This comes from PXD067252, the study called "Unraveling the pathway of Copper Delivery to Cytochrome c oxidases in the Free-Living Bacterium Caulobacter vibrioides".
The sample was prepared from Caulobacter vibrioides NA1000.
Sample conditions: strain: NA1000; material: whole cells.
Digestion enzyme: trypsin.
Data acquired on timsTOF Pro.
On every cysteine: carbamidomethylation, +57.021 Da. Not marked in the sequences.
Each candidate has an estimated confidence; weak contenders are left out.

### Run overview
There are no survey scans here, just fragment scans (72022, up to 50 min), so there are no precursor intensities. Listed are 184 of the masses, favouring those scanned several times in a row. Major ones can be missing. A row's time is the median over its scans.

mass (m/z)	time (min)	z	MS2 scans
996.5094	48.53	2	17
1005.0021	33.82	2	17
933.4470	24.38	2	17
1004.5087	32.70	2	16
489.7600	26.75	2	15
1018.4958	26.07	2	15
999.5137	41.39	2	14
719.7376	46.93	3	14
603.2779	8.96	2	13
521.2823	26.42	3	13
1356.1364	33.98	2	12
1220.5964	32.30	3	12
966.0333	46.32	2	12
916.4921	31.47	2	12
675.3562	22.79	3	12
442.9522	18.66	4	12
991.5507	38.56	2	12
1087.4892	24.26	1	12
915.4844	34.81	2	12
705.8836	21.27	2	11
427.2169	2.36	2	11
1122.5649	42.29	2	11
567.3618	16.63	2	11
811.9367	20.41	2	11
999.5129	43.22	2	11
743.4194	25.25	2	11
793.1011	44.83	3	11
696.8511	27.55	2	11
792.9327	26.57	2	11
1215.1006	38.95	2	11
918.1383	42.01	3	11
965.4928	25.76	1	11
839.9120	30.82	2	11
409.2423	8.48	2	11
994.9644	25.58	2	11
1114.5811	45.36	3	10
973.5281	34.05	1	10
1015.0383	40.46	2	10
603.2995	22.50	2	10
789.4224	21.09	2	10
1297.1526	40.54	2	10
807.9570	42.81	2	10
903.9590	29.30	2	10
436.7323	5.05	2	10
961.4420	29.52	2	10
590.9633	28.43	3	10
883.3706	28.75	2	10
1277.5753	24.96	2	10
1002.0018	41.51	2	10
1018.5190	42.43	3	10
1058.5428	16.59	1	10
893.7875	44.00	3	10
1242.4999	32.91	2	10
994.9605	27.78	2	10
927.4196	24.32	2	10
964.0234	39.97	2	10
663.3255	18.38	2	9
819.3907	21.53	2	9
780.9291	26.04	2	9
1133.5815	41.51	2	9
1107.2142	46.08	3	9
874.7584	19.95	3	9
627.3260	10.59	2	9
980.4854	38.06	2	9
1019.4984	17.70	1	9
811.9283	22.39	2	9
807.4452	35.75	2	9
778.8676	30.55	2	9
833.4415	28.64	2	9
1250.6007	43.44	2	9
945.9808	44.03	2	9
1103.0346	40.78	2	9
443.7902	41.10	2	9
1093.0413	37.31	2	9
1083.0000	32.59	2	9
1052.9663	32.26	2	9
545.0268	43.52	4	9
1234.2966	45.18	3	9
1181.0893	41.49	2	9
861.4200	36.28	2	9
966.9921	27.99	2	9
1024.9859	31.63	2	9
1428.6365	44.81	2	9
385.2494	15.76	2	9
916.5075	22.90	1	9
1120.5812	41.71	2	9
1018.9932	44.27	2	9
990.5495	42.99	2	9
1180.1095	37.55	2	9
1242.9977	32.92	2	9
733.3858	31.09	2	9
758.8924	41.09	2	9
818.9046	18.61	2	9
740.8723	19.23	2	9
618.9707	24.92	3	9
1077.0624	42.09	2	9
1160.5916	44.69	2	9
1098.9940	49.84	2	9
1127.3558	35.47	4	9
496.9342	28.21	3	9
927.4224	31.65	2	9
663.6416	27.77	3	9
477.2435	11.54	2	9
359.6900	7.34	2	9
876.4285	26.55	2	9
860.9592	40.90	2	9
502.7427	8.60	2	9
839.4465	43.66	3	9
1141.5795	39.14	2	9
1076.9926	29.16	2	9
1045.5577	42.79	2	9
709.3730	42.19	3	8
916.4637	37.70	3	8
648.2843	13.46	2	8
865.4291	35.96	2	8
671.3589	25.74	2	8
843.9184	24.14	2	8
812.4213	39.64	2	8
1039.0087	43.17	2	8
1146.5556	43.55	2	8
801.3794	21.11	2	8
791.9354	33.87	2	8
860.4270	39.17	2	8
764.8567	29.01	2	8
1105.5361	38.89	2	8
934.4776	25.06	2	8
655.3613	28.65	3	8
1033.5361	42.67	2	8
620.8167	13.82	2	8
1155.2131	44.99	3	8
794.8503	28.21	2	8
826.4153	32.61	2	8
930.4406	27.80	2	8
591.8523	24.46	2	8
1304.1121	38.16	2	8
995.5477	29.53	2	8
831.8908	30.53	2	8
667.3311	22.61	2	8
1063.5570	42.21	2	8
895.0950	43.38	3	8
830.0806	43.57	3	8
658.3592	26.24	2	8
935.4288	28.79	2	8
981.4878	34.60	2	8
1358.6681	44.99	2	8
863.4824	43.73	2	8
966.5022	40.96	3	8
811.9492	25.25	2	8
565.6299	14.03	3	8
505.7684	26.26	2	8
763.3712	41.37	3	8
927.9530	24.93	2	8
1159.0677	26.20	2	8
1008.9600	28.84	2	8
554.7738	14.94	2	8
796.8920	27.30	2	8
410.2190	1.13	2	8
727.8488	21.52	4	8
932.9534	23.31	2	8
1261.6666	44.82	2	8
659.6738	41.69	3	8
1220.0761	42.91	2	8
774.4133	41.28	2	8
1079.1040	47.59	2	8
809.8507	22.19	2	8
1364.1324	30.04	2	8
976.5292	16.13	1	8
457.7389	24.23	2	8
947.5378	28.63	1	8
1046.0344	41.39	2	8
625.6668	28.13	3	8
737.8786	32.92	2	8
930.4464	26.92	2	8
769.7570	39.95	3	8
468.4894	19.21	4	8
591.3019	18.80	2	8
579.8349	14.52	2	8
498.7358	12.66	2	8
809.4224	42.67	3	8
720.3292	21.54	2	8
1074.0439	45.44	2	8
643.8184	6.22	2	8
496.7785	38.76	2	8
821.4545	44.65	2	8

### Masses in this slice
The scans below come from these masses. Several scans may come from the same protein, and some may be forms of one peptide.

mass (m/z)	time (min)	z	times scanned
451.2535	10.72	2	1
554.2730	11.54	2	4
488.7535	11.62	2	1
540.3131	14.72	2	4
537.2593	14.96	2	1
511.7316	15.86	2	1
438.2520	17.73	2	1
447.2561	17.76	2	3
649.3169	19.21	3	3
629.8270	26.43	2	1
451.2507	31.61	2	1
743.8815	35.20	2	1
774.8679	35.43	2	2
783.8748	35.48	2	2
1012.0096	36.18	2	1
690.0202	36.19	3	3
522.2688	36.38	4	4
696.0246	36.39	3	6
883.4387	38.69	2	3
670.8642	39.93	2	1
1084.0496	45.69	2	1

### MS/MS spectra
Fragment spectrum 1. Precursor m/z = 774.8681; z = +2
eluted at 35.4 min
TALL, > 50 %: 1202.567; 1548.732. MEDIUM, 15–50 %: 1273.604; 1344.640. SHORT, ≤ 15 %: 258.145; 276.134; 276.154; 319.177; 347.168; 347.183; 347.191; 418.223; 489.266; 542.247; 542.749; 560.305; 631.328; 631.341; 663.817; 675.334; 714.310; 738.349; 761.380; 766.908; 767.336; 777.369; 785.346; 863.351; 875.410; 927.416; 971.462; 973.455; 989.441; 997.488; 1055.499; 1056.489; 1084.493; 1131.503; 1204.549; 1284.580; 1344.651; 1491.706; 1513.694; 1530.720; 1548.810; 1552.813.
Peptide: GFAAFT[-18.0106]PDEAAAAAEK (confidence 85%); alternatively other (confidence 15%)
Source protein: Succinate--CoA ligase [ADP-forming] subunit beta (sucC, B8GYZ1)
Fragment matches:
258.145 → y2-H2O
276.134 → b3
276.154 → y2
319.177 → a4
347.168 → b4
347.191 → y3
418.223 → y4
489.266 → y5
560.305 → y6
631.341 → y7
663.817 → y14-H2O²⁺
875.410 → y9
989.441 → b10
1055.499 → y11
1131.503 → b12
1273.604 → b14
1344.640 → y14
1491.706 → y15
1548.732 → precursor

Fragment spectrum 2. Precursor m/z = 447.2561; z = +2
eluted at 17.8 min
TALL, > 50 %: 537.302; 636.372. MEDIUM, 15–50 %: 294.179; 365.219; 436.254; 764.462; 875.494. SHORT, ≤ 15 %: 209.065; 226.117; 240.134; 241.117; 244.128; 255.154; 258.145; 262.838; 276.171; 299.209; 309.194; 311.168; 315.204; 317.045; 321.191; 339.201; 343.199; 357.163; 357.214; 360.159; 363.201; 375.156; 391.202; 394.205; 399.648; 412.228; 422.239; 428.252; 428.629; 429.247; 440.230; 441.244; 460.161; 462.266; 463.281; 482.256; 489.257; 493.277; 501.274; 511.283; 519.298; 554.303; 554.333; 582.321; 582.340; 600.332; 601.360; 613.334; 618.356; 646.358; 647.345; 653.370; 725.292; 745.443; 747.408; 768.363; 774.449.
Peptide: EKVTAAFK (confidence 99%)
Source protein: Succinate--CoA ligase [ADP-forming] subunit beta (sucC, B8GYZ1)
Fragment matches:
226.117 → int TAA-H2O
240.134 → b2-H2O
241.117 → b2-NH3
244.128 → int TAA
258.145 → b2
276.171 → y2-H2O
294.179 → y2
339.201 → b3-H2O
343.199 → int VTAA
357.214 → b3
365.219 → y3
436.254 → y4
511.283 → b5-H2O
519.298 → y5-H2O
537.302 → y5
582.321 → b6-H2O
600.332 → b6
618.356 → y6-H2O
636.372 → y6
747.408 → b7
764.462 → y7

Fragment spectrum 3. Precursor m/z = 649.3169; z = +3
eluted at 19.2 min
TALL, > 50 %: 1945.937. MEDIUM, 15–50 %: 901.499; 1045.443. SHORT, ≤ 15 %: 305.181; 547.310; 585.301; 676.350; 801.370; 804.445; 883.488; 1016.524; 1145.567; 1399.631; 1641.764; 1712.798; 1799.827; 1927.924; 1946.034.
Peptide: ALRDESEEDPKEIEASK (confidence 99%)
Source protein: Succinate--CoA ligase [ADP-forming] subunit beta (sucC, B8GYZ1)
Fragment matches:
305.181 → y3
547.310 → y5
585.301 → b5
676.350 → y6
801.370 → b7
804.445 → y7
883.488 → y8-H2O
901.499 → y8
1016.524 → y9
1045.443 → b9
1145.567 → y10
1399.631 → b12
1641.764 → b14
1712.798 → b15
1799.827 → b16
1945.937 → precursor

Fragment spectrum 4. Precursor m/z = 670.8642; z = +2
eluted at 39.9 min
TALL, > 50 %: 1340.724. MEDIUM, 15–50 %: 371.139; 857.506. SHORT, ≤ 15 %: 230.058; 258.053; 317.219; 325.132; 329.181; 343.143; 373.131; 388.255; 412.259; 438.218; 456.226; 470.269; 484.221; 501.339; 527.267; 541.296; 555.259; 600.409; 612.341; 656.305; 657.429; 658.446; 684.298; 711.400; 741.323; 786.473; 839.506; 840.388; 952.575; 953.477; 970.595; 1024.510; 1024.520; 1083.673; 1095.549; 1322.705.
Peptide: CD[-18.0106]IIAEGVIAAVK (confidence 90%)
Source protein: Succinate--CoA ligase [ADP-forming] subunit beta (sucC, B8GYZ1)
Fragment matches:
230.058 → a2
258.053 → b2
317.219 → y3
343.143 → a3
371.139 → b3
388.255 → y4
456.226 → a4
484.221 → b4
501.339 → y5
527.267 → a5
555.259 → b5
600.409 → y6
656.305 → a6
657.429 → y7
684.298 → b6
741.323 → b7
786.473 → y8
839.506 → y9-H2O
840.388 → b8
857.506 → y9
952.575 → y10-H2O
953.477 → b9
970.595 → y10
1024.510 → b10
1083.673 → y11
1095.549 → b11
1340.724 → precursor

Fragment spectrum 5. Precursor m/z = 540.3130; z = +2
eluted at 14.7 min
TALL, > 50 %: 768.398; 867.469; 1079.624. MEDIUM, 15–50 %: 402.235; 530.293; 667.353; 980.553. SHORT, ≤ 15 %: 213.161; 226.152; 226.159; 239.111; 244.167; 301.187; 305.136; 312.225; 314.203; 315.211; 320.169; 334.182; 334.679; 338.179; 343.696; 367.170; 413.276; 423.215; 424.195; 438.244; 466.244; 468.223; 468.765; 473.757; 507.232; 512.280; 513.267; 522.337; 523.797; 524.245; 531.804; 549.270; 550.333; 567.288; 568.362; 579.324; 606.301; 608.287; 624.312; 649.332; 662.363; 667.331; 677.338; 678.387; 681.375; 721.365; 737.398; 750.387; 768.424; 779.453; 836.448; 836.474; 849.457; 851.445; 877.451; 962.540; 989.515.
Peptide: VLVTHQTGPK (confidence 99%)
Source protein: Succinate--CoA ligase [ADP-forming] subunit beta (sucC, B8GYZ1)
Fragment matches:
213.161 → b2
244.167 → y2
301.187 → y3
312.225 → b3
334.182 → y6²⁺
367.170 → int THQ
402.235 → y4
413.276 → b4
424.195 → int HQTG
466.244 → int VTHQ
468.223 → int THQT
512.280 → y5-H2O
513.267 → y5-NH3
522.337 → a5
530.293 → y5
531.804 → precursor-NH3²⁺
550.333 → b5
649.332 → y6-H2O
667.353 → y6
678.387 → b6
750.387 → y7-H2O
768.398 → y7
779.453 → b7
836.474 → b8
849.457 → y8-H2O
867.469 → y8
962.540 → y9-H2O
980.553 → y9
1079.624 → precursor

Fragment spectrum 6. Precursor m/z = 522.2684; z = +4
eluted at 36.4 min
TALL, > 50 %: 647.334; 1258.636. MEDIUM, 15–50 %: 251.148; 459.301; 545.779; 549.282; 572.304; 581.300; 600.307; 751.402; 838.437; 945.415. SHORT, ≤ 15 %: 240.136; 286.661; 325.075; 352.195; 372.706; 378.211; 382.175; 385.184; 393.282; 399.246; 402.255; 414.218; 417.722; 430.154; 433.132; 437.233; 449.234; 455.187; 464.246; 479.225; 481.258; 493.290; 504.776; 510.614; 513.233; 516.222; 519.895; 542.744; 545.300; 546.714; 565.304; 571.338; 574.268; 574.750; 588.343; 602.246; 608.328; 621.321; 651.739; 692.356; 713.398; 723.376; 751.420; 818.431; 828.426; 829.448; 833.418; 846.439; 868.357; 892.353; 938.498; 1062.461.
Peptide: IHTFTIDPATGVWPTHHR (confidence 99%)
Source protein: Succinate--CoA ligase [ADP-forming] subunit beta (sucC, B8GYZ1)
Fragment matches:
251.148 → b2
352.195 → b3
385.184 → int WPT
449.234 → y3
481.258 → b4-H2O
545.779 → y9²⁺
549.282 → b10²⁺
572.304 → y10-H2O²⁺
581.300 → y10²⁺
600.307 → b5
621.321 → y11-NH3²⁺
647.334 → y5
713.398 → b6
828.426 → b7
833.418 → y6
1258.636 → y11

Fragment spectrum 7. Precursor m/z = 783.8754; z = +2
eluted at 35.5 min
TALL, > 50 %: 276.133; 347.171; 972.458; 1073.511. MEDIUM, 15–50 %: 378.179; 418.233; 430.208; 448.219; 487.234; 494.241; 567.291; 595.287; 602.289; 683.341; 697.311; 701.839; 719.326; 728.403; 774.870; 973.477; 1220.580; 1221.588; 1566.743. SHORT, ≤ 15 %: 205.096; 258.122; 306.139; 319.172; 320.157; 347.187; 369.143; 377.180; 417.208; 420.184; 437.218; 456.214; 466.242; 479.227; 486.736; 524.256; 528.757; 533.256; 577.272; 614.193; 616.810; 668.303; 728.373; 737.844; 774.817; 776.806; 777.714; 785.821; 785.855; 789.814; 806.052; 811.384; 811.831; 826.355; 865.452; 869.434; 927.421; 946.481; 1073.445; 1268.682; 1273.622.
Relative to scan 1, this peptide measures about 18.01 Da heavier. The peaks in common include scan 1's b3, b4, y3 and y4. Moved by the same mass: scan 1's y11 to 1073.511.
Peptide: GFAAFTPDEAAAAAEK (confidence 90%)
Source protein: Succinate--CoA ligase [ADP-forming] subunit beta (sucC, B8GYZ1)
Fragment matches:
205.096 → b2
258.122 → b3-H2O
276.133 → b3
347.171 → b4
347.187 → y3
418.233 → y4
437.218 → int FAAF
466.242 → a5
486.736 → y10²⁺
494.241 → b5
567.291 → a6
577.272 → b6-H2O
595.287 → b6
602.289 → y12-NH3²⁺
774.870 → precursor-H2O²⁺
972.458 → y10
1073.511 → y11
1220.580 → b13
1273.622 → y13-H2O
1566.743 → precursor

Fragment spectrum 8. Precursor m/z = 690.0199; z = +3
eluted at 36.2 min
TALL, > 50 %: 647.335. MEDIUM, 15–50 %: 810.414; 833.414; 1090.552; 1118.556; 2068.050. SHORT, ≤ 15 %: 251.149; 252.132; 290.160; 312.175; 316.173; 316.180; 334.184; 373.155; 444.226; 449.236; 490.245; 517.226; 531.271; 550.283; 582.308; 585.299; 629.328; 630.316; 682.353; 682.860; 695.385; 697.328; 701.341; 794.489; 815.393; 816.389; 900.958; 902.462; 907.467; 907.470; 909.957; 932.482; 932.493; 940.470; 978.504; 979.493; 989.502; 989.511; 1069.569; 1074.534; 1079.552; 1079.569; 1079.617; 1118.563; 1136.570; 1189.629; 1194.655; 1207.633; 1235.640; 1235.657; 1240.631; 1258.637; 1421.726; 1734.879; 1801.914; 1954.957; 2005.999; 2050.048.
Against scan 6, this peptide measures about 18.01 Da lighter. Recurring here: scan 6's b2, y3, y5, y6 and y11. Shifted by that mass: scan 6's b3 to 334.184, b5 to 582.308, b6 to 695.385, b7 to 810.414.
Peptide: IHT[-18.0106]FTIDPATGVWPTHHR (confidence 85%); alternatively other (confidence 15%)
Source protein: Succinate--CoA ligase [ADP-forming] subunit beta (sucC, B8GYZ1)
Fragment matches:
251.149 → b2
312.175 → y2
316.180 → b3-H2O
334.184 → b3
444.226 → int TGVW
449.236 → y3
531.271 → b10-H2O²⁺
550.283 → y4
582.308 → b5
629.328 → y5-H2O
630.316 → y5-NH3
647.335 → y5
695.385 → b6
810.414 → b7
816.389 → y6-NH3
833.414 → y6
907.467 → b8
932.482 → y7
978.504 → b9
989.502 → y8
1079.552 → b10
1090.552 → y9
1118.563 → b11-H2O
1136.570 → b11
1235.640 → b12
1240.631 → y11-H2O
1258.637 → y11
1421.726 → b13
1734.879 → y15
1954.957 → y17
2068.050 → precursor

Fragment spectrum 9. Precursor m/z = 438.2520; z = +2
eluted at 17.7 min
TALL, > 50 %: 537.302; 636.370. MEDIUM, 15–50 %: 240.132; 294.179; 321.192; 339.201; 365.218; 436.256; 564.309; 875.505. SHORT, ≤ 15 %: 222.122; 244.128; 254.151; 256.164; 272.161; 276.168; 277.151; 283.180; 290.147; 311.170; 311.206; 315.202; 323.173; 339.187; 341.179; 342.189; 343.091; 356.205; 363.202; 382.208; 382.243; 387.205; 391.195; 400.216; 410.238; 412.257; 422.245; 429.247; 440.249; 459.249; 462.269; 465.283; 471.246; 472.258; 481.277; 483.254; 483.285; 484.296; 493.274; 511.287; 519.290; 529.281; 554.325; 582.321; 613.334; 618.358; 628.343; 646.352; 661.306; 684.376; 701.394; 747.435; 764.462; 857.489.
Against scan 2, the neutral mass is about 18.01 Da lighter. The peaks in common include scan 2's y2, y3, y4, y5, y6 and y7. Shifted by that mass: that scan's b2 to 240.132, b3 to 339.201, b6 to 582.321.
Peptide: [-18.0106]-EKVTAAFK (confidence 90%)
Source protein: Succinate--CoA ligase [ADP-forming] subunit beta (sucC, B8GYZ1)
Fragment matches:
222.122 → b2-H2O
240.132 → b2
244.128 → int TAA
254.151 → int VTA-H2O
272.161 → int VTA
276.168 → y2-H2O
277.151 → y2-NH3
290.147 → int AAF
294.179 → y2
311.206 → a3
321.192 → b3-H2O
339.201 → b3
365.218 → y3
391.195 → int TAAF
412.257 → a4
422.245 → b4-H2O
429.247 → precursor-H2O²⁺
436.256 → y4
440.249 → b4
493.274 → b5-H2O
511.287 → b5
519.290 → y5-H2O
537.302 → y5
554.325 → a6
564.309 → b6-H2O
582.321 → b6
618.358 → y6-H2O
636.370 → y6
747.435 → y7-NH3
764.462 → y7

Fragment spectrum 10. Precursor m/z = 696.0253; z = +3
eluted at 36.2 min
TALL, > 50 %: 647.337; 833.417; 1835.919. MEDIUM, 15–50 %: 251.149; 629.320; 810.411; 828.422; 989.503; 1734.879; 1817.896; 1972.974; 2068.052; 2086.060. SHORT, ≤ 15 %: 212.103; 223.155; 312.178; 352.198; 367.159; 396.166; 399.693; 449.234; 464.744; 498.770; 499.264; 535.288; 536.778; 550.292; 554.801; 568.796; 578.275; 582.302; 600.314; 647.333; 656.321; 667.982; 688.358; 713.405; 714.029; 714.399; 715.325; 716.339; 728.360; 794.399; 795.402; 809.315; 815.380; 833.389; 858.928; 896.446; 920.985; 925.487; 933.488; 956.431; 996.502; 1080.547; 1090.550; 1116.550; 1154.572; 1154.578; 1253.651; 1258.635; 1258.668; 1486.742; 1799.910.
Same neutral mass as scan 6, at another charge and at about the same time. Recurring here: scan 6's b3, b5, b6, b7, y3, y5, y6 and y11.
Peptide: IHTFTIDPATGVWPTHHR (confidence 99%)
Source protein: Succinate--CoA ligase [ADP-forming] subunit beta (sucC, B8GYZ1)
Fragment matches:
223.155 → a2
251.149 → b2
312.178 → y2
352.198 → b3
449.234 → y3
498.770 → b9²⁺
499.264 → b4
536.778 → y9-H2O²⁺
550.292 → y4
568.796 → b11-H2O²⁺
582.302 → b5-H2O
600.314 → b5
629.320 → y5-H2O
647.337 → y5
713.405 → b6
794.399 → y14²⁺
810.411 → b7-H2O
828.422 → b7
833.417 → y6
858.928 → y15-H2O²⁺
925.487 → b8
989.503 → y8
996.502 → b9
1090.550 → y9
1154.578 → b11
1253.651 → b12
1258.635 → y11
1486.742 → y13
1734.879 → y15
1817.896 → y16-H2O
1835.919 → y16
1972.974 → y17
2086.060 → precursor

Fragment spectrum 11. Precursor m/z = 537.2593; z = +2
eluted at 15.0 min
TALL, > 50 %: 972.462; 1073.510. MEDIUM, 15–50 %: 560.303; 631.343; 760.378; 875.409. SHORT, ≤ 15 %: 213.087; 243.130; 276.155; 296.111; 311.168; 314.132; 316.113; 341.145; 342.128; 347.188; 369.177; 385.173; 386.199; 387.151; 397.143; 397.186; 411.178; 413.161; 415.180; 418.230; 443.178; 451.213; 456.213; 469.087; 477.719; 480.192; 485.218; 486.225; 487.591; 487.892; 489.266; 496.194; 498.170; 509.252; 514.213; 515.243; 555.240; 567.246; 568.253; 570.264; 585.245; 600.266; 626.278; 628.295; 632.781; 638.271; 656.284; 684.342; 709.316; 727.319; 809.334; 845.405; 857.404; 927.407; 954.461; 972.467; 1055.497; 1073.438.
Relative to scan 7, the neutral mass is about 493.23 Da lighter. Recurring here: that scan's y3, y4 and y10.
Peptide: TPDEAAAAAEK (confidence 99%)
Source protein: Succinate--CoA ligase [ADP-forming] subunit beta (sucC, B8GYZ1)
Fragment matches:
213.087 → int PD
276.155 → y2
314.132 → b3
316.113 → int DEA
342.128 → int PDE
347.188 → y3
387.151 → int DEAA
415.180 → a4
418.230 → y4
443.178 → b4
489.266 → y5
496.194 → b5-H2O
514.213 → b5
555.240 → int PDEAAA
560.303 → y6
567.246 → b6-H2O
585.245 → b6
628.295 → a7
631.343 → y7
638.271 → b7-H2O
656.284 → b7
709.316 → b8-H2O
727.319 → b8
760.378 → y8
857.404 → y9-H2O
875.409 → y9
927.407 → b10
954.461 → y10-H2O
972.462 → y10
1073.510 → precursor

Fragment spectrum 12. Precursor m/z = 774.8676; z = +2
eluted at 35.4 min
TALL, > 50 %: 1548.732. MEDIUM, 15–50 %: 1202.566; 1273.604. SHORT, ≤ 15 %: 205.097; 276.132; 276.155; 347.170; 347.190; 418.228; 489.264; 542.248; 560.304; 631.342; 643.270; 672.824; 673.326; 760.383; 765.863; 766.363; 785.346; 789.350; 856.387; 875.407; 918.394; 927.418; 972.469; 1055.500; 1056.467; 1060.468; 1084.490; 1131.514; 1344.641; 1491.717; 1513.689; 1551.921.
The same precursor as scan 1 and at about the same time. Recurring here: scan 1's y4, y5, y6, y7, y9, y11, y14 and y15.
Peptide: GFAAFT[-18.0106]PDEAAAAAEK (confidence 90%)
Source protein: Succinate--CoA ligase [ADP-forming] subunit beta (sucC, B8GYZ1)
Fragment matches:
205.097 → b2
276.132 → b3
276.155 → y2
347.170 → b4
347.190 → y3
418.228 → y4
489.264 → y5
560.304 → y6
631.342 → y7
672.824 → y14²⁺
673.326 → y14²⁺ M+1
760.383 → y8
765.863 → precursor-H2O²⁺
766.363 → precursor-NH3²⁺
789.350 → b8
875.407 → y9
918.394 → b9
972.469 → y10
1055.500 → y11
1060.468 → b11
1131.514 → b12
1202.566 → b13
1273.604 → b14
1344.641 → y14
1491.717 → y15
1548.732 → precursor

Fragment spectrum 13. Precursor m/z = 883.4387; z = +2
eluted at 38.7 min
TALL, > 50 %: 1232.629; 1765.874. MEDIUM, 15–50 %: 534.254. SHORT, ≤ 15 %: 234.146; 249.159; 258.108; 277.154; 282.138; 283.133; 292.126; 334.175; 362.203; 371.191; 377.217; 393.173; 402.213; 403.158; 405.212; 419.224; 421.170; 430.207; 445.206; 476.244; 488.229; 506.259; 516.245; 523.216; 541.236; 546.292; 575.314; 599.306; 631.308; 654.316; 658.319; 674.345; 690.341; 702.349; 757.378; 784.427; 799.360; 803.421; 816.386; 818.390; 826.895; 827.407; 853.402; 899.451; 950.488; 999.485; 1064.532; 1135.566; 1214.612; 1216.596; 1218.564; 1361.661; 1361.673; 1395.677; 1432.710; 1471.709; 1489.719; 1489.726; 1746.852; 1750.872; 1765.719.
Peptide: LYGAEPANFLDVGGGASK (confidence 99%)
Source protein: Succinate--CoA ligase [ADP-forming] subunit beta (sucC, B8GYZ1)
Fragment matches:
234.146 → y2
249.159 → a2
258.108 → int GAE
277.154 → b2
292.126 → int YGA
334.175 → b3
362.203 → y4
377.217 → a4
402.213 → y9²⁺
405.212 → b4
419.224 → y5
421.170 → int YGAE
430.207 → int PANF
476.244 → y6
506.259 → a5
516.245 → b5-H2O
534.254 → b5
575.314 → y7
631.308 → b6
658.319 → int PANFLD
674.345 → a7
690.341 → y8
702.349 → b7
799.360 → b8-NH3
803.421 → y9
816.386 → b8
818.390 → y17-NH3²⁺
826.895 → y17²⁺
950.488 → y10
1064.532 → y11
1135.566 → y12
1214.612 → y13-H2O
1232.629 → y13
1361.673 → y14
1432.710 → y15
1471.709 → y16-H2O
1489.726 → y16
1765.874 → precursor

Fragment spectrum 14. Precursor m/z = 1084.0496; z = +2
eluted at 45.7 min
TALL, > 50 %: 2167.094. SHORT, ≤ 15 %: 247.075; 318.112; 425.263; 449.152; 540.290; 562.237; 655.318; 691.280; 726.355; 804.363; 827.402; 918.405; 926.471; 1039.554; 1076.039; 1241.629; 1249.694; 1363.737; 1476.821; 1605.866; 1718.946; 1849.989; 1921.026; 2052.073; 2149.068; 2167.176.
Peptide: DMAMLEINPLIVTADDHLR (confidence 99%)
Source protein: Succinate--CoA ligase [ADP-forming] subunit beta (sucC, B8GYZ1)
Fragment matches:
247.075 → b2
318.112 → b3
425.263 → y3
449.152 → b4
540.290 → y4
562.237 → b5
655.318 → y5
691.280 → b6
726.355 → y6
804.363 → b7
827.402 → y7
918.405 → b8
926.471 → y8
1039.554 → y9
1241.629 → b11
1249.694 → y11
1363.737 → y12
1476.821 → y13
1605.866 → y14
1718.946 → y15
1849.989 → y16
1921.026 → y17
2052.073 → y18
2167.094 → precursor

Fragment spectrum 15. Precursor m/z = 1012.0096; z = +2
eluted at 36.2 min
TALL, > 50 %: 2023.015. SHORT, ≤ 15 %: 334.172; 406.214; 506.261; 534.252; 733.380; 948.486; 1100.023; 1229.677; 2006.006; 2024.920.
Compared with scan 13, this peptide measures about 257.14 Da heavier. The peaks in common include that scan's b3 and b5. Shifted by that mass: that scan's y6 to 733.380 (y8 here).
Peptide: LYGAEPANFLDVGGGASKEK (confidence 60%); alternatively other (confidence 40%)
Source protein: Succinate--CoA ligase [ADP-forming] subunit beta (sucC, B8GYZ1), if the peptide is right
Fragment matches:
334.172 → b3
506.261 → a5
534.252 → b5
733.380 → y8
2023.015 → precursor

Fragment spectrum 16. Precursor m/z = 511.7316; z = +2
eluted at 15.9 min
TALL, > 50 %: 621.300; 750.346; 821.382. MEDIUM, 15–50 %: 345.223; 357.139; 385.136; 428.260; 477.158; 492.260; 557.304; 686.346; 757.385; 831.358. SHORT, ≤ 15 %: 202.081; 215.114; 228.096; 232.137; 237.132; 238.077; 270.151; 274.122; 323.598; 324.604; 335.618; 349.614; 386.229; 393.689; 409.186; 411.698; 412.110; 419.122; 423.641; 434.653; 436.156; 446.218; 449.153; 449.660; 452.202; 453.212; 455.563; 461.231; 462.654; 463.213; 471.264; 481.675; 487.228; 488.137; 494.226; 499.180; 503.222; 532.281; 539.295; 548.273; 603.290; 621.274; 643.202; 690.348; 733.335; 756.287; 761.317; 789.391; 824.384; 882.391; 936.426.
Peptide: SNAEEM[+15.9949]LGR (confidence 99%)
Source protein: Succinate--CoA ligase [ADP-forming] subunit beta (sucC, B8GYZ1)
Fragment matches:
202.081 → b2
215.114 → y2-NH3
232.137 → y2
345.223 → y3
385.136 → b4-NH3
428.260 → y4-CH4SO
492.260 → y4
503.222 → precursor-NH3²⁺
557.304 → y5-CH4SO
603.290 → y5-H2O
621.300 → y5
686.346 → y6-CH4SO
750.346 → y6
757.385 → y7-CH4SO
821.382 → y7

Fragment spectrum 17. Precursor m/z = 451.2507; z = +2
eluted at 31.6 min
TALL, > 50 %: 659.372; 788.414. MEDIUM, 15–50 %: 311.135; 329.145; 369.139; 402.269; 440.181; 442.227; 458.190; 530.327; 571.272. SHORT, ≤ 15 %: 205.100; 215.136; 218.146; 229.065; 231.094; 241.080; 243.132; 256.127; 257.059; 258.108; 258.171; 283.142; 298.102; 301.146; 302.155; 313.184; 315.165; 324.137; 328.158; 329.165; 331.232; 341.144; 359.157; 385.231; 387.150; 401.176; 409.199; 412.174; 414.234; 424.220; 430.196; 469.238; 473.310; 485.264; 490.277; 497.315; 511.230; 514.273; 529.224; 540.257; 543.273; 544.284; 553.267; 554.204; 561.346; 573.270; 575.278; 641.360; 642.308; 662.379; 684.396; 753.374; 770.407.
Peptide: IEEGAAIAK (confidence 99%)
Source protein: Succinate--CoA ligase [ADP-forming] subunit beta (sucC, B8GYZ1)
Fragment matches:
215.136 → a2
218.146 → y2
243.132 → b2
258.108 → int EGA
313.184 → int GAAI
329.145 → int EGAA
331.232 → y3
387.150 → int EEGA
402.269 → y4
473.310 → y5
530.327 → y6
543.273 → a6
553.267 → b6-H2O
571.272 → b6
641.360 → y7-H2O
659.372 → y7
770.407 → y8-H2O
788.414 → y8

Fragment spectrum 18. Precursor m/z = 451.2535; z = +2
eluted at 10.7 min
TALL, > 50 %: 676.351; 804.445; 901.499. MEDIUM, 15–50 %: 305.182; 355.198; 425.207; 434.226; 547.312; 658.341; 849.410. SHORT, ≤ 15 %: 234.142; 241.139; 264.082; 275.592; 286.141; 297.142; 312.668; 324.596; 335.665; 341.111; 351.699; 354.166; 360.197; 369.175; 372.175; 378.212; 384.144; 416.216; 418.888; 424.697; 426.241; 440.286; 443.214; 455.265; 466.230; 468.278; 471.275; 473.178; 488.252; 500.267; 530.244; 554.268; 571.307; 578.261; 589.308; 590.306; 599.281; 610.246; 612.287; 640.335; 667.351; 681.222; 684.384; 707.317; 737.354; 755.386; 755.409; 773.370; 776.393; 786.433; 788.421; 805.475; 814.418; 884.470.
Compared with scan 3, the neutral mass is about 1044.44 Da lighter. Shared peaks include that scan's y3, y5, y6 and y7. Moved by the same mass: that scan's b12 to 355.198 (b3 here), b16 to 755.386 (b7 here).
Peptide: PKEIEASK (confidence 99%)
Source protein: Succinate--CoA ligase [ADP-forming] subunit beta (sucC, B8GYZ1)
Fragment matches:
234.142 → y2
305.182 → y3
354.166 → int EIE-H2O
355.198 → b3
372.175 → int EIE
416.216 → y4-H2O
434.226 → y4
440.286 → a4
443.214 → int EIEA
468.278 → b4
547.312 → y5
658.341 → y6-H2O
676.351 → y6
755.386 → b7
786.433 → y7-H2O
804.445 → y7
901.499 → precursor

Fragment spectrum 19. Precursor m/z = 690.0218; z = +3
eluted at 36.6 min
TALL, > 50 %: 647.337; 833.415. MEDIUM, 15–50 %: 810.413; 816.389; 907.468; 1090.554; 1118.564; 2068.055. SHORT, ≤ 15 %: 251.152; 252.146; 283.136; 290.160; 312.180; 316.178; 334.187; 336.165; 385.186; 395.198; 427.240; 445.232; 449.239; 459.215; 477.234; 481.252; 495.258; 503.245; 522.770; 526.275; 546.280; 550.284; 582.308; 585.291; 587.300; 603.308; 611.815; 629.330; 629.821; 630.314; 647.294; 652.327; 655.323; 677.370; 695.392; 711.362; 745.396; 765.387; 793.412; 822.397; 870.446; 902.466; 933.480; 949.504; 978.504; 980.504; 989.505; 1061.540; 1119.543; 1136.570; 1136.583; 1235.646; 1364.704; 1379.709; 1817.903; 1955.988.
The same precursor as scan 8 and at about the same time. Recurring here: that scan's b12, y2, y3, y4, y5, y6, y8 and y9.
Peptide: IHT[-18.0106]FTIDPATGVWPTHHR (confidence 85%); alternatively other (confidence 15%)
Source protein: Succinate--CoA ligase [ADP-forming] subunit beta (sucC, B8GYZ1)
Fragment matches:
251.152 → b2
312.180 → y2
316.178 → b3-H2O
334.187 → b3
336.165 → int PTH
385.186 → int WPT
445.232 → b8-H2O²⁺
449.239 → y3
477.234 → int FTID
481.252 → b4
495.258 → y8²⁺
550.284 → y4
582.308 → b5
629.330 → y5-H2O
629.821 → y11²⁺
630.314 → y5-NH3
647.337 → y5
652.327 → y17³⁺
677.370 → b6-H2O
695.392 → b6
711.362 → b13²⁺
810.413 → b7
816.389 → y6-NH3
833.415 → y6
907.468 → b8
978.504 → b9
989.505 → y8
1061.540 → b10-H2O
1090.554 → y9
1118.564 → b11-H2O
1136.570 → b11
1235.646 → b12
1817.903 → y16
2068.055 → precursor

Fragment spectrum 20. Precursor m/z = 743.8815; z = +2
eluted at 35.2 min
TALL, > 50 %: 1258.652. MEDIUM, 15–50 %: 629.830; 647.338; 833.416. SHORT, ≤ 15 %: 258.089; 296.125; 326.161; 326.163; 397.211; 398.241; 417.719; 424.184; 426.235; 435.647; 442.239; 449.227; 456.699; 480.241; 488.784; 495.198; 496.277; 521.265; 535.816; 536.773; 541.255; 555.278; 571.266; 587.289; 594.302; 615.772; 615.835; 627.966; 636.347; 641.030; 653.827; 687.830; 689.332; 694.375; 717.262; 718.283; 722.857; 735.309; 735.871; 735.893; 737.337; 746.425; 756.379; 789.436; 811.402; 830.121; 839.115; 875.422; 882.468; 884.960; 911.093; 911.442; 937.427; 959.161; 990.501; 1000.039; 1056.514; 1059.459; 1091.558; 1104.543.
Compared with scan 6, this peptide measures about 599.30 Da lighter. The peaks in common include that scan's y5, y6 and y11.
Peptide: IDPATGVWPTHHR (confidence 75%); alternatively other (confidence 25%)
Source protein: Succinate--CoA ligase [ADP-forming] subunit beta (sucC, B8GYZ1), if the peptide is right
Fragment matches:
397.211 → b4
426.235 → int PATGV
480.241 → b5-H2O
536.773 → y9-H2O²⁺
555.278 → b6
629.830 → y11²⁺
636.347 → b7-H2O
647.338 → y5
833.416 → y6
1258.652 → y11

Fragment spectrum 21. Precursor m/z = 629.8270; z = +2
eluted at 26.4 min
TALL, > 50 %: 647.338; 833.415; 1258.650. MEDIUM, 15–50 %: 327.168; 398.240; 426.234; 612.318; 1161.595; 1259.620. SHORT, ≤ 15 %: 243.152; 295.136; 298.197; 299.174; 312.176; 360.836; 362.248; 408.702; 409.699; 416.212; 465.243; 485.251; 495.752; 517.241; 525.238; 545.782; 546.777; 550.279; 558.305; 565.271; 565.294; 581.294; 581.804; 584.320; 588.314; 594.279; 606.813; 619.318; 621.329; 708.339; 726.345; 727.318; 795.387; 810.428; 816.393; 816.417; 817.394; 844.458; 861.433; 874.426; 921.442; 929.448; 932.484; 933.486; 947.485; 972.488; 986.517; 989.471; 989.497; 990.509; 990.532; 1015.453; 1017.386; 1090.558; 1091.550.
Relative to scan 6, this peptide measures about 827.41 Da lighter. Recurring here: that scan's y5, y6, y9²⁺ and y10²⁺.
Peptide: PATGVWPTHHR (confidence 99%)
Source protein: Succinate--CoA ligase [ADP-forming] subunit beta (sucC, B8GYZ1)
Fragment matches:
299.174 → a4
312.176 → y2
327.168 → b4
398.240 → a5
408.702 → y6-NH3²⁺
426.234 → b5
465.243 → b9-H2O²⁺
545.782 → y9²⁺
550.279 → y4
581.294 → y10²⁺
584.320 → a6
612.318 → b6
647.338 → y5
810.428 → b8
816.393 → y6-NH3
817.394 → y6-NH3 M+1
833.415 → y6
929.448 → b9-H2O
932.484 → y7
947.485 → b9
972.488 → y8-NH3
989.497 → y8
1090.558 → y9
1161.595 → y10
1258.650 → precursor

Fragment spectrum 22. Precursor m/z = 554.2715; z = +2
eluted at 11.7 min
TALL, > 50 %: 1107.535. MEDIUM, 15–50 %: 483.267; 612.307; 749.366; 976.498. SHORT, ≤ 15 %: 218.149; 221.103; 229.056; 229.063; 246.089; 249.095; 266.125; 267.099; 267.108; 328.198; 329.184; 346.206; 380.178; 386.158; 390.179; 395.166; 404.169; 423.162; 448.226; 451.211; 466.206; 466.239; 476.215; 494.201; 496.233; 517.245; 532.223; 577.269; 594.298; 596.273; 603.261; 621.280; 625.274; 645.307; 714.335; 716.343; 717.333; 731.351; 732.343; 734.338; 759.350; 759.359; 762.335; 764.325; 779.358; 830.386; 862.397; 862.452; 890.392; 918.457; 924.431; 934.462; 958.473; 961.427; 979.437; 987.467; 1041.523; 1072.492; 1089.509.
Peptide: MNIHEHQAK (confidence 99%)
Source protein: Succinate--CoA ligase [ADP-forming] subunit beta (sucC, B8GYZ1)
Fragment matches:
218.149 → y2
229.063 → b2-NH3
246.089 → b2
266.125 → int HQ
267.108 → int HE
328.198 → y3-H2O
329.184 → y3-NH3
346.206 → y3
386.158 → int HEH-H2O
395.166 → int EHQ
404.169 → int HEH
466.206 → int EHQA
466.239 → y4-NH3
483.267 → y4
496.233 → b4
532.223 → int HEHQ
594.298 → y5-H2O
612.307 → y5
625.274 → b5
731.351 → y6-H2O
732.343 → y6-NH3
734.338 → a6
749.366 → y6
762.335 → b6
862.397 → a7
862.452 → y7
890.392 → b7
958.473 → y8-H2O
961.427 → b8
976.498 → y8
1107.535 → precursor

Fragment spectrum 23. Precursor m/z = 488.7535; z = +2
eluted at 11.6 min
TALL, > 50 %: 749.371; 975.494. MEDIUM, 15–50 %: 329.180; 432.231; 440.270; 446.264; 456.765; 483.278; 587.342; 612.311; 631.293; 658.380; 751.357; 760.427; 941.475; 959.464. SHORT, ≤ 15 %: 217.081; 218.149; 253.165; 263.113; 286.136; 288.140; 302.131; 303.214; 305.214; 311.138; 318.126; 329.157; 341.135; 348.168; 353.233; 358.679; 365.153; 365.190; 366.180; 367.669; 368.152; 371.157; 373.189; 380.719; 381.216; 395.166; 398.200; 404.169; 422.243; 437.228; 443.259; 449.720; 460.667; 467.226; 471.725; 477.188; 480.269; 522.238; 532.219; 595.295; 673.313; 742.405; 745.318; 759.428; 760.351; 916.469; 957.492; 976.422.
Against scan 22, the neutral mass is about 131.04 Da lighter. The peaks in common include that scan's y2, y5 and y6. Moved by the same mass: that scan's b4 to 365.190 (b3 here), b6 to 631.293 (b5 here).
Peptide: NIHEHQAK (confidence 95%)
Source protein: Succinate--CoA ligase [ADP-forming] subunit beta (sucC, B8GYZ1)
Fragment matches:
218.149 → y2
329.180 → y3-NH3
348.168 → b3-NH3
365.190 → b3
366.180 → y6-H2O²⁺
395.166 → int EHQ
404.169 → int HEH
595.295 → y5-NH3
612.311 → y5
631.293 → b5
749.371 → y6

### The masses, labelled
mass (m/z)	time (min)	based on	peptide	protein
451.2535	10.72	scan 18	PKEIEASK	sucC
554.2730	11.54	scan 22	MNIHEHQAK	sucC
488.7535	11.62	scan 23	NIHEHQAK	sucC
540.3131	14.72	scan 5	VLVTHQTGPK	sucC
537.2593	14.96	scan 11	TPDEAAAAAEK	sucC
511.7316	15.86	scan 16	SNAEEM[+15.9949]LGR	sucC
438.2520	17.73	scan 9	[-18.0106]-EKVTAAFK	sucC
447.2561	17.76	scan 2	EKVTAAFK	sucC
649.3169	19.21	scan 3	ALRDESEEDPKEIEASK	sucC
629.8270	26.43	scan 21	PATGVWPTHHR	sucC
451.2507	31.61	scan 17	IEEGAAIAK	sucC
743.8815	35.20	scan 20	IDPATGVWPTHHR (uncertain)	sucC, if the peptide is right
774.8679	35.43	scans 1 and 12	GFAAFT[-18.0106]PDEAAAAAEK	sucC
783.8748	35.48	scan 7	GFAAFTPDEAAAAAEK	sucC
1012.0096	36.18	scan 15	LYGAEPANFLDVGGGASKEK (uncertain)	sucC, if the peptide is right
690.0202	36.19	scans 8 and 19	IHT[-18.0106]FTIDPATGVWPTHHR	sucC
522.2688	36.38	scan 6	IHTFTIDPATGVWPTHHR	sucC
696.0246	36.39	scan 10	IHTFTIDPATGVWPTHHR	sucC
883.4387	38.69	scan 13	LYGAEPANFLDVGGGASK	sucC
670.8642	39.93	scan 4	CD[-18.0106]IIAEGVIAAVK	sucC
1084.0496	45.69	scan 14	DMAMLEINPLIVTADDHLR	sucC

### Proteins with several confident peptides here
- Scans 1, 2, 3, 4, 5, 6, 7, 8, 9, 10, 11, 12, 13, 14, 16, 17, 18, 19, 21, 22 and 23: 15 peptides of Succinate--CoA ligase [ADP-forming] subunit beta (sucC, B8GYZ1). These scans cover residues 1-9, 22-37, 81-99, 108-116, 154-171, 202-220, 241-257, 288-313 and 335-347 of its 399 residues. Scans 15 and 20 may belong here too.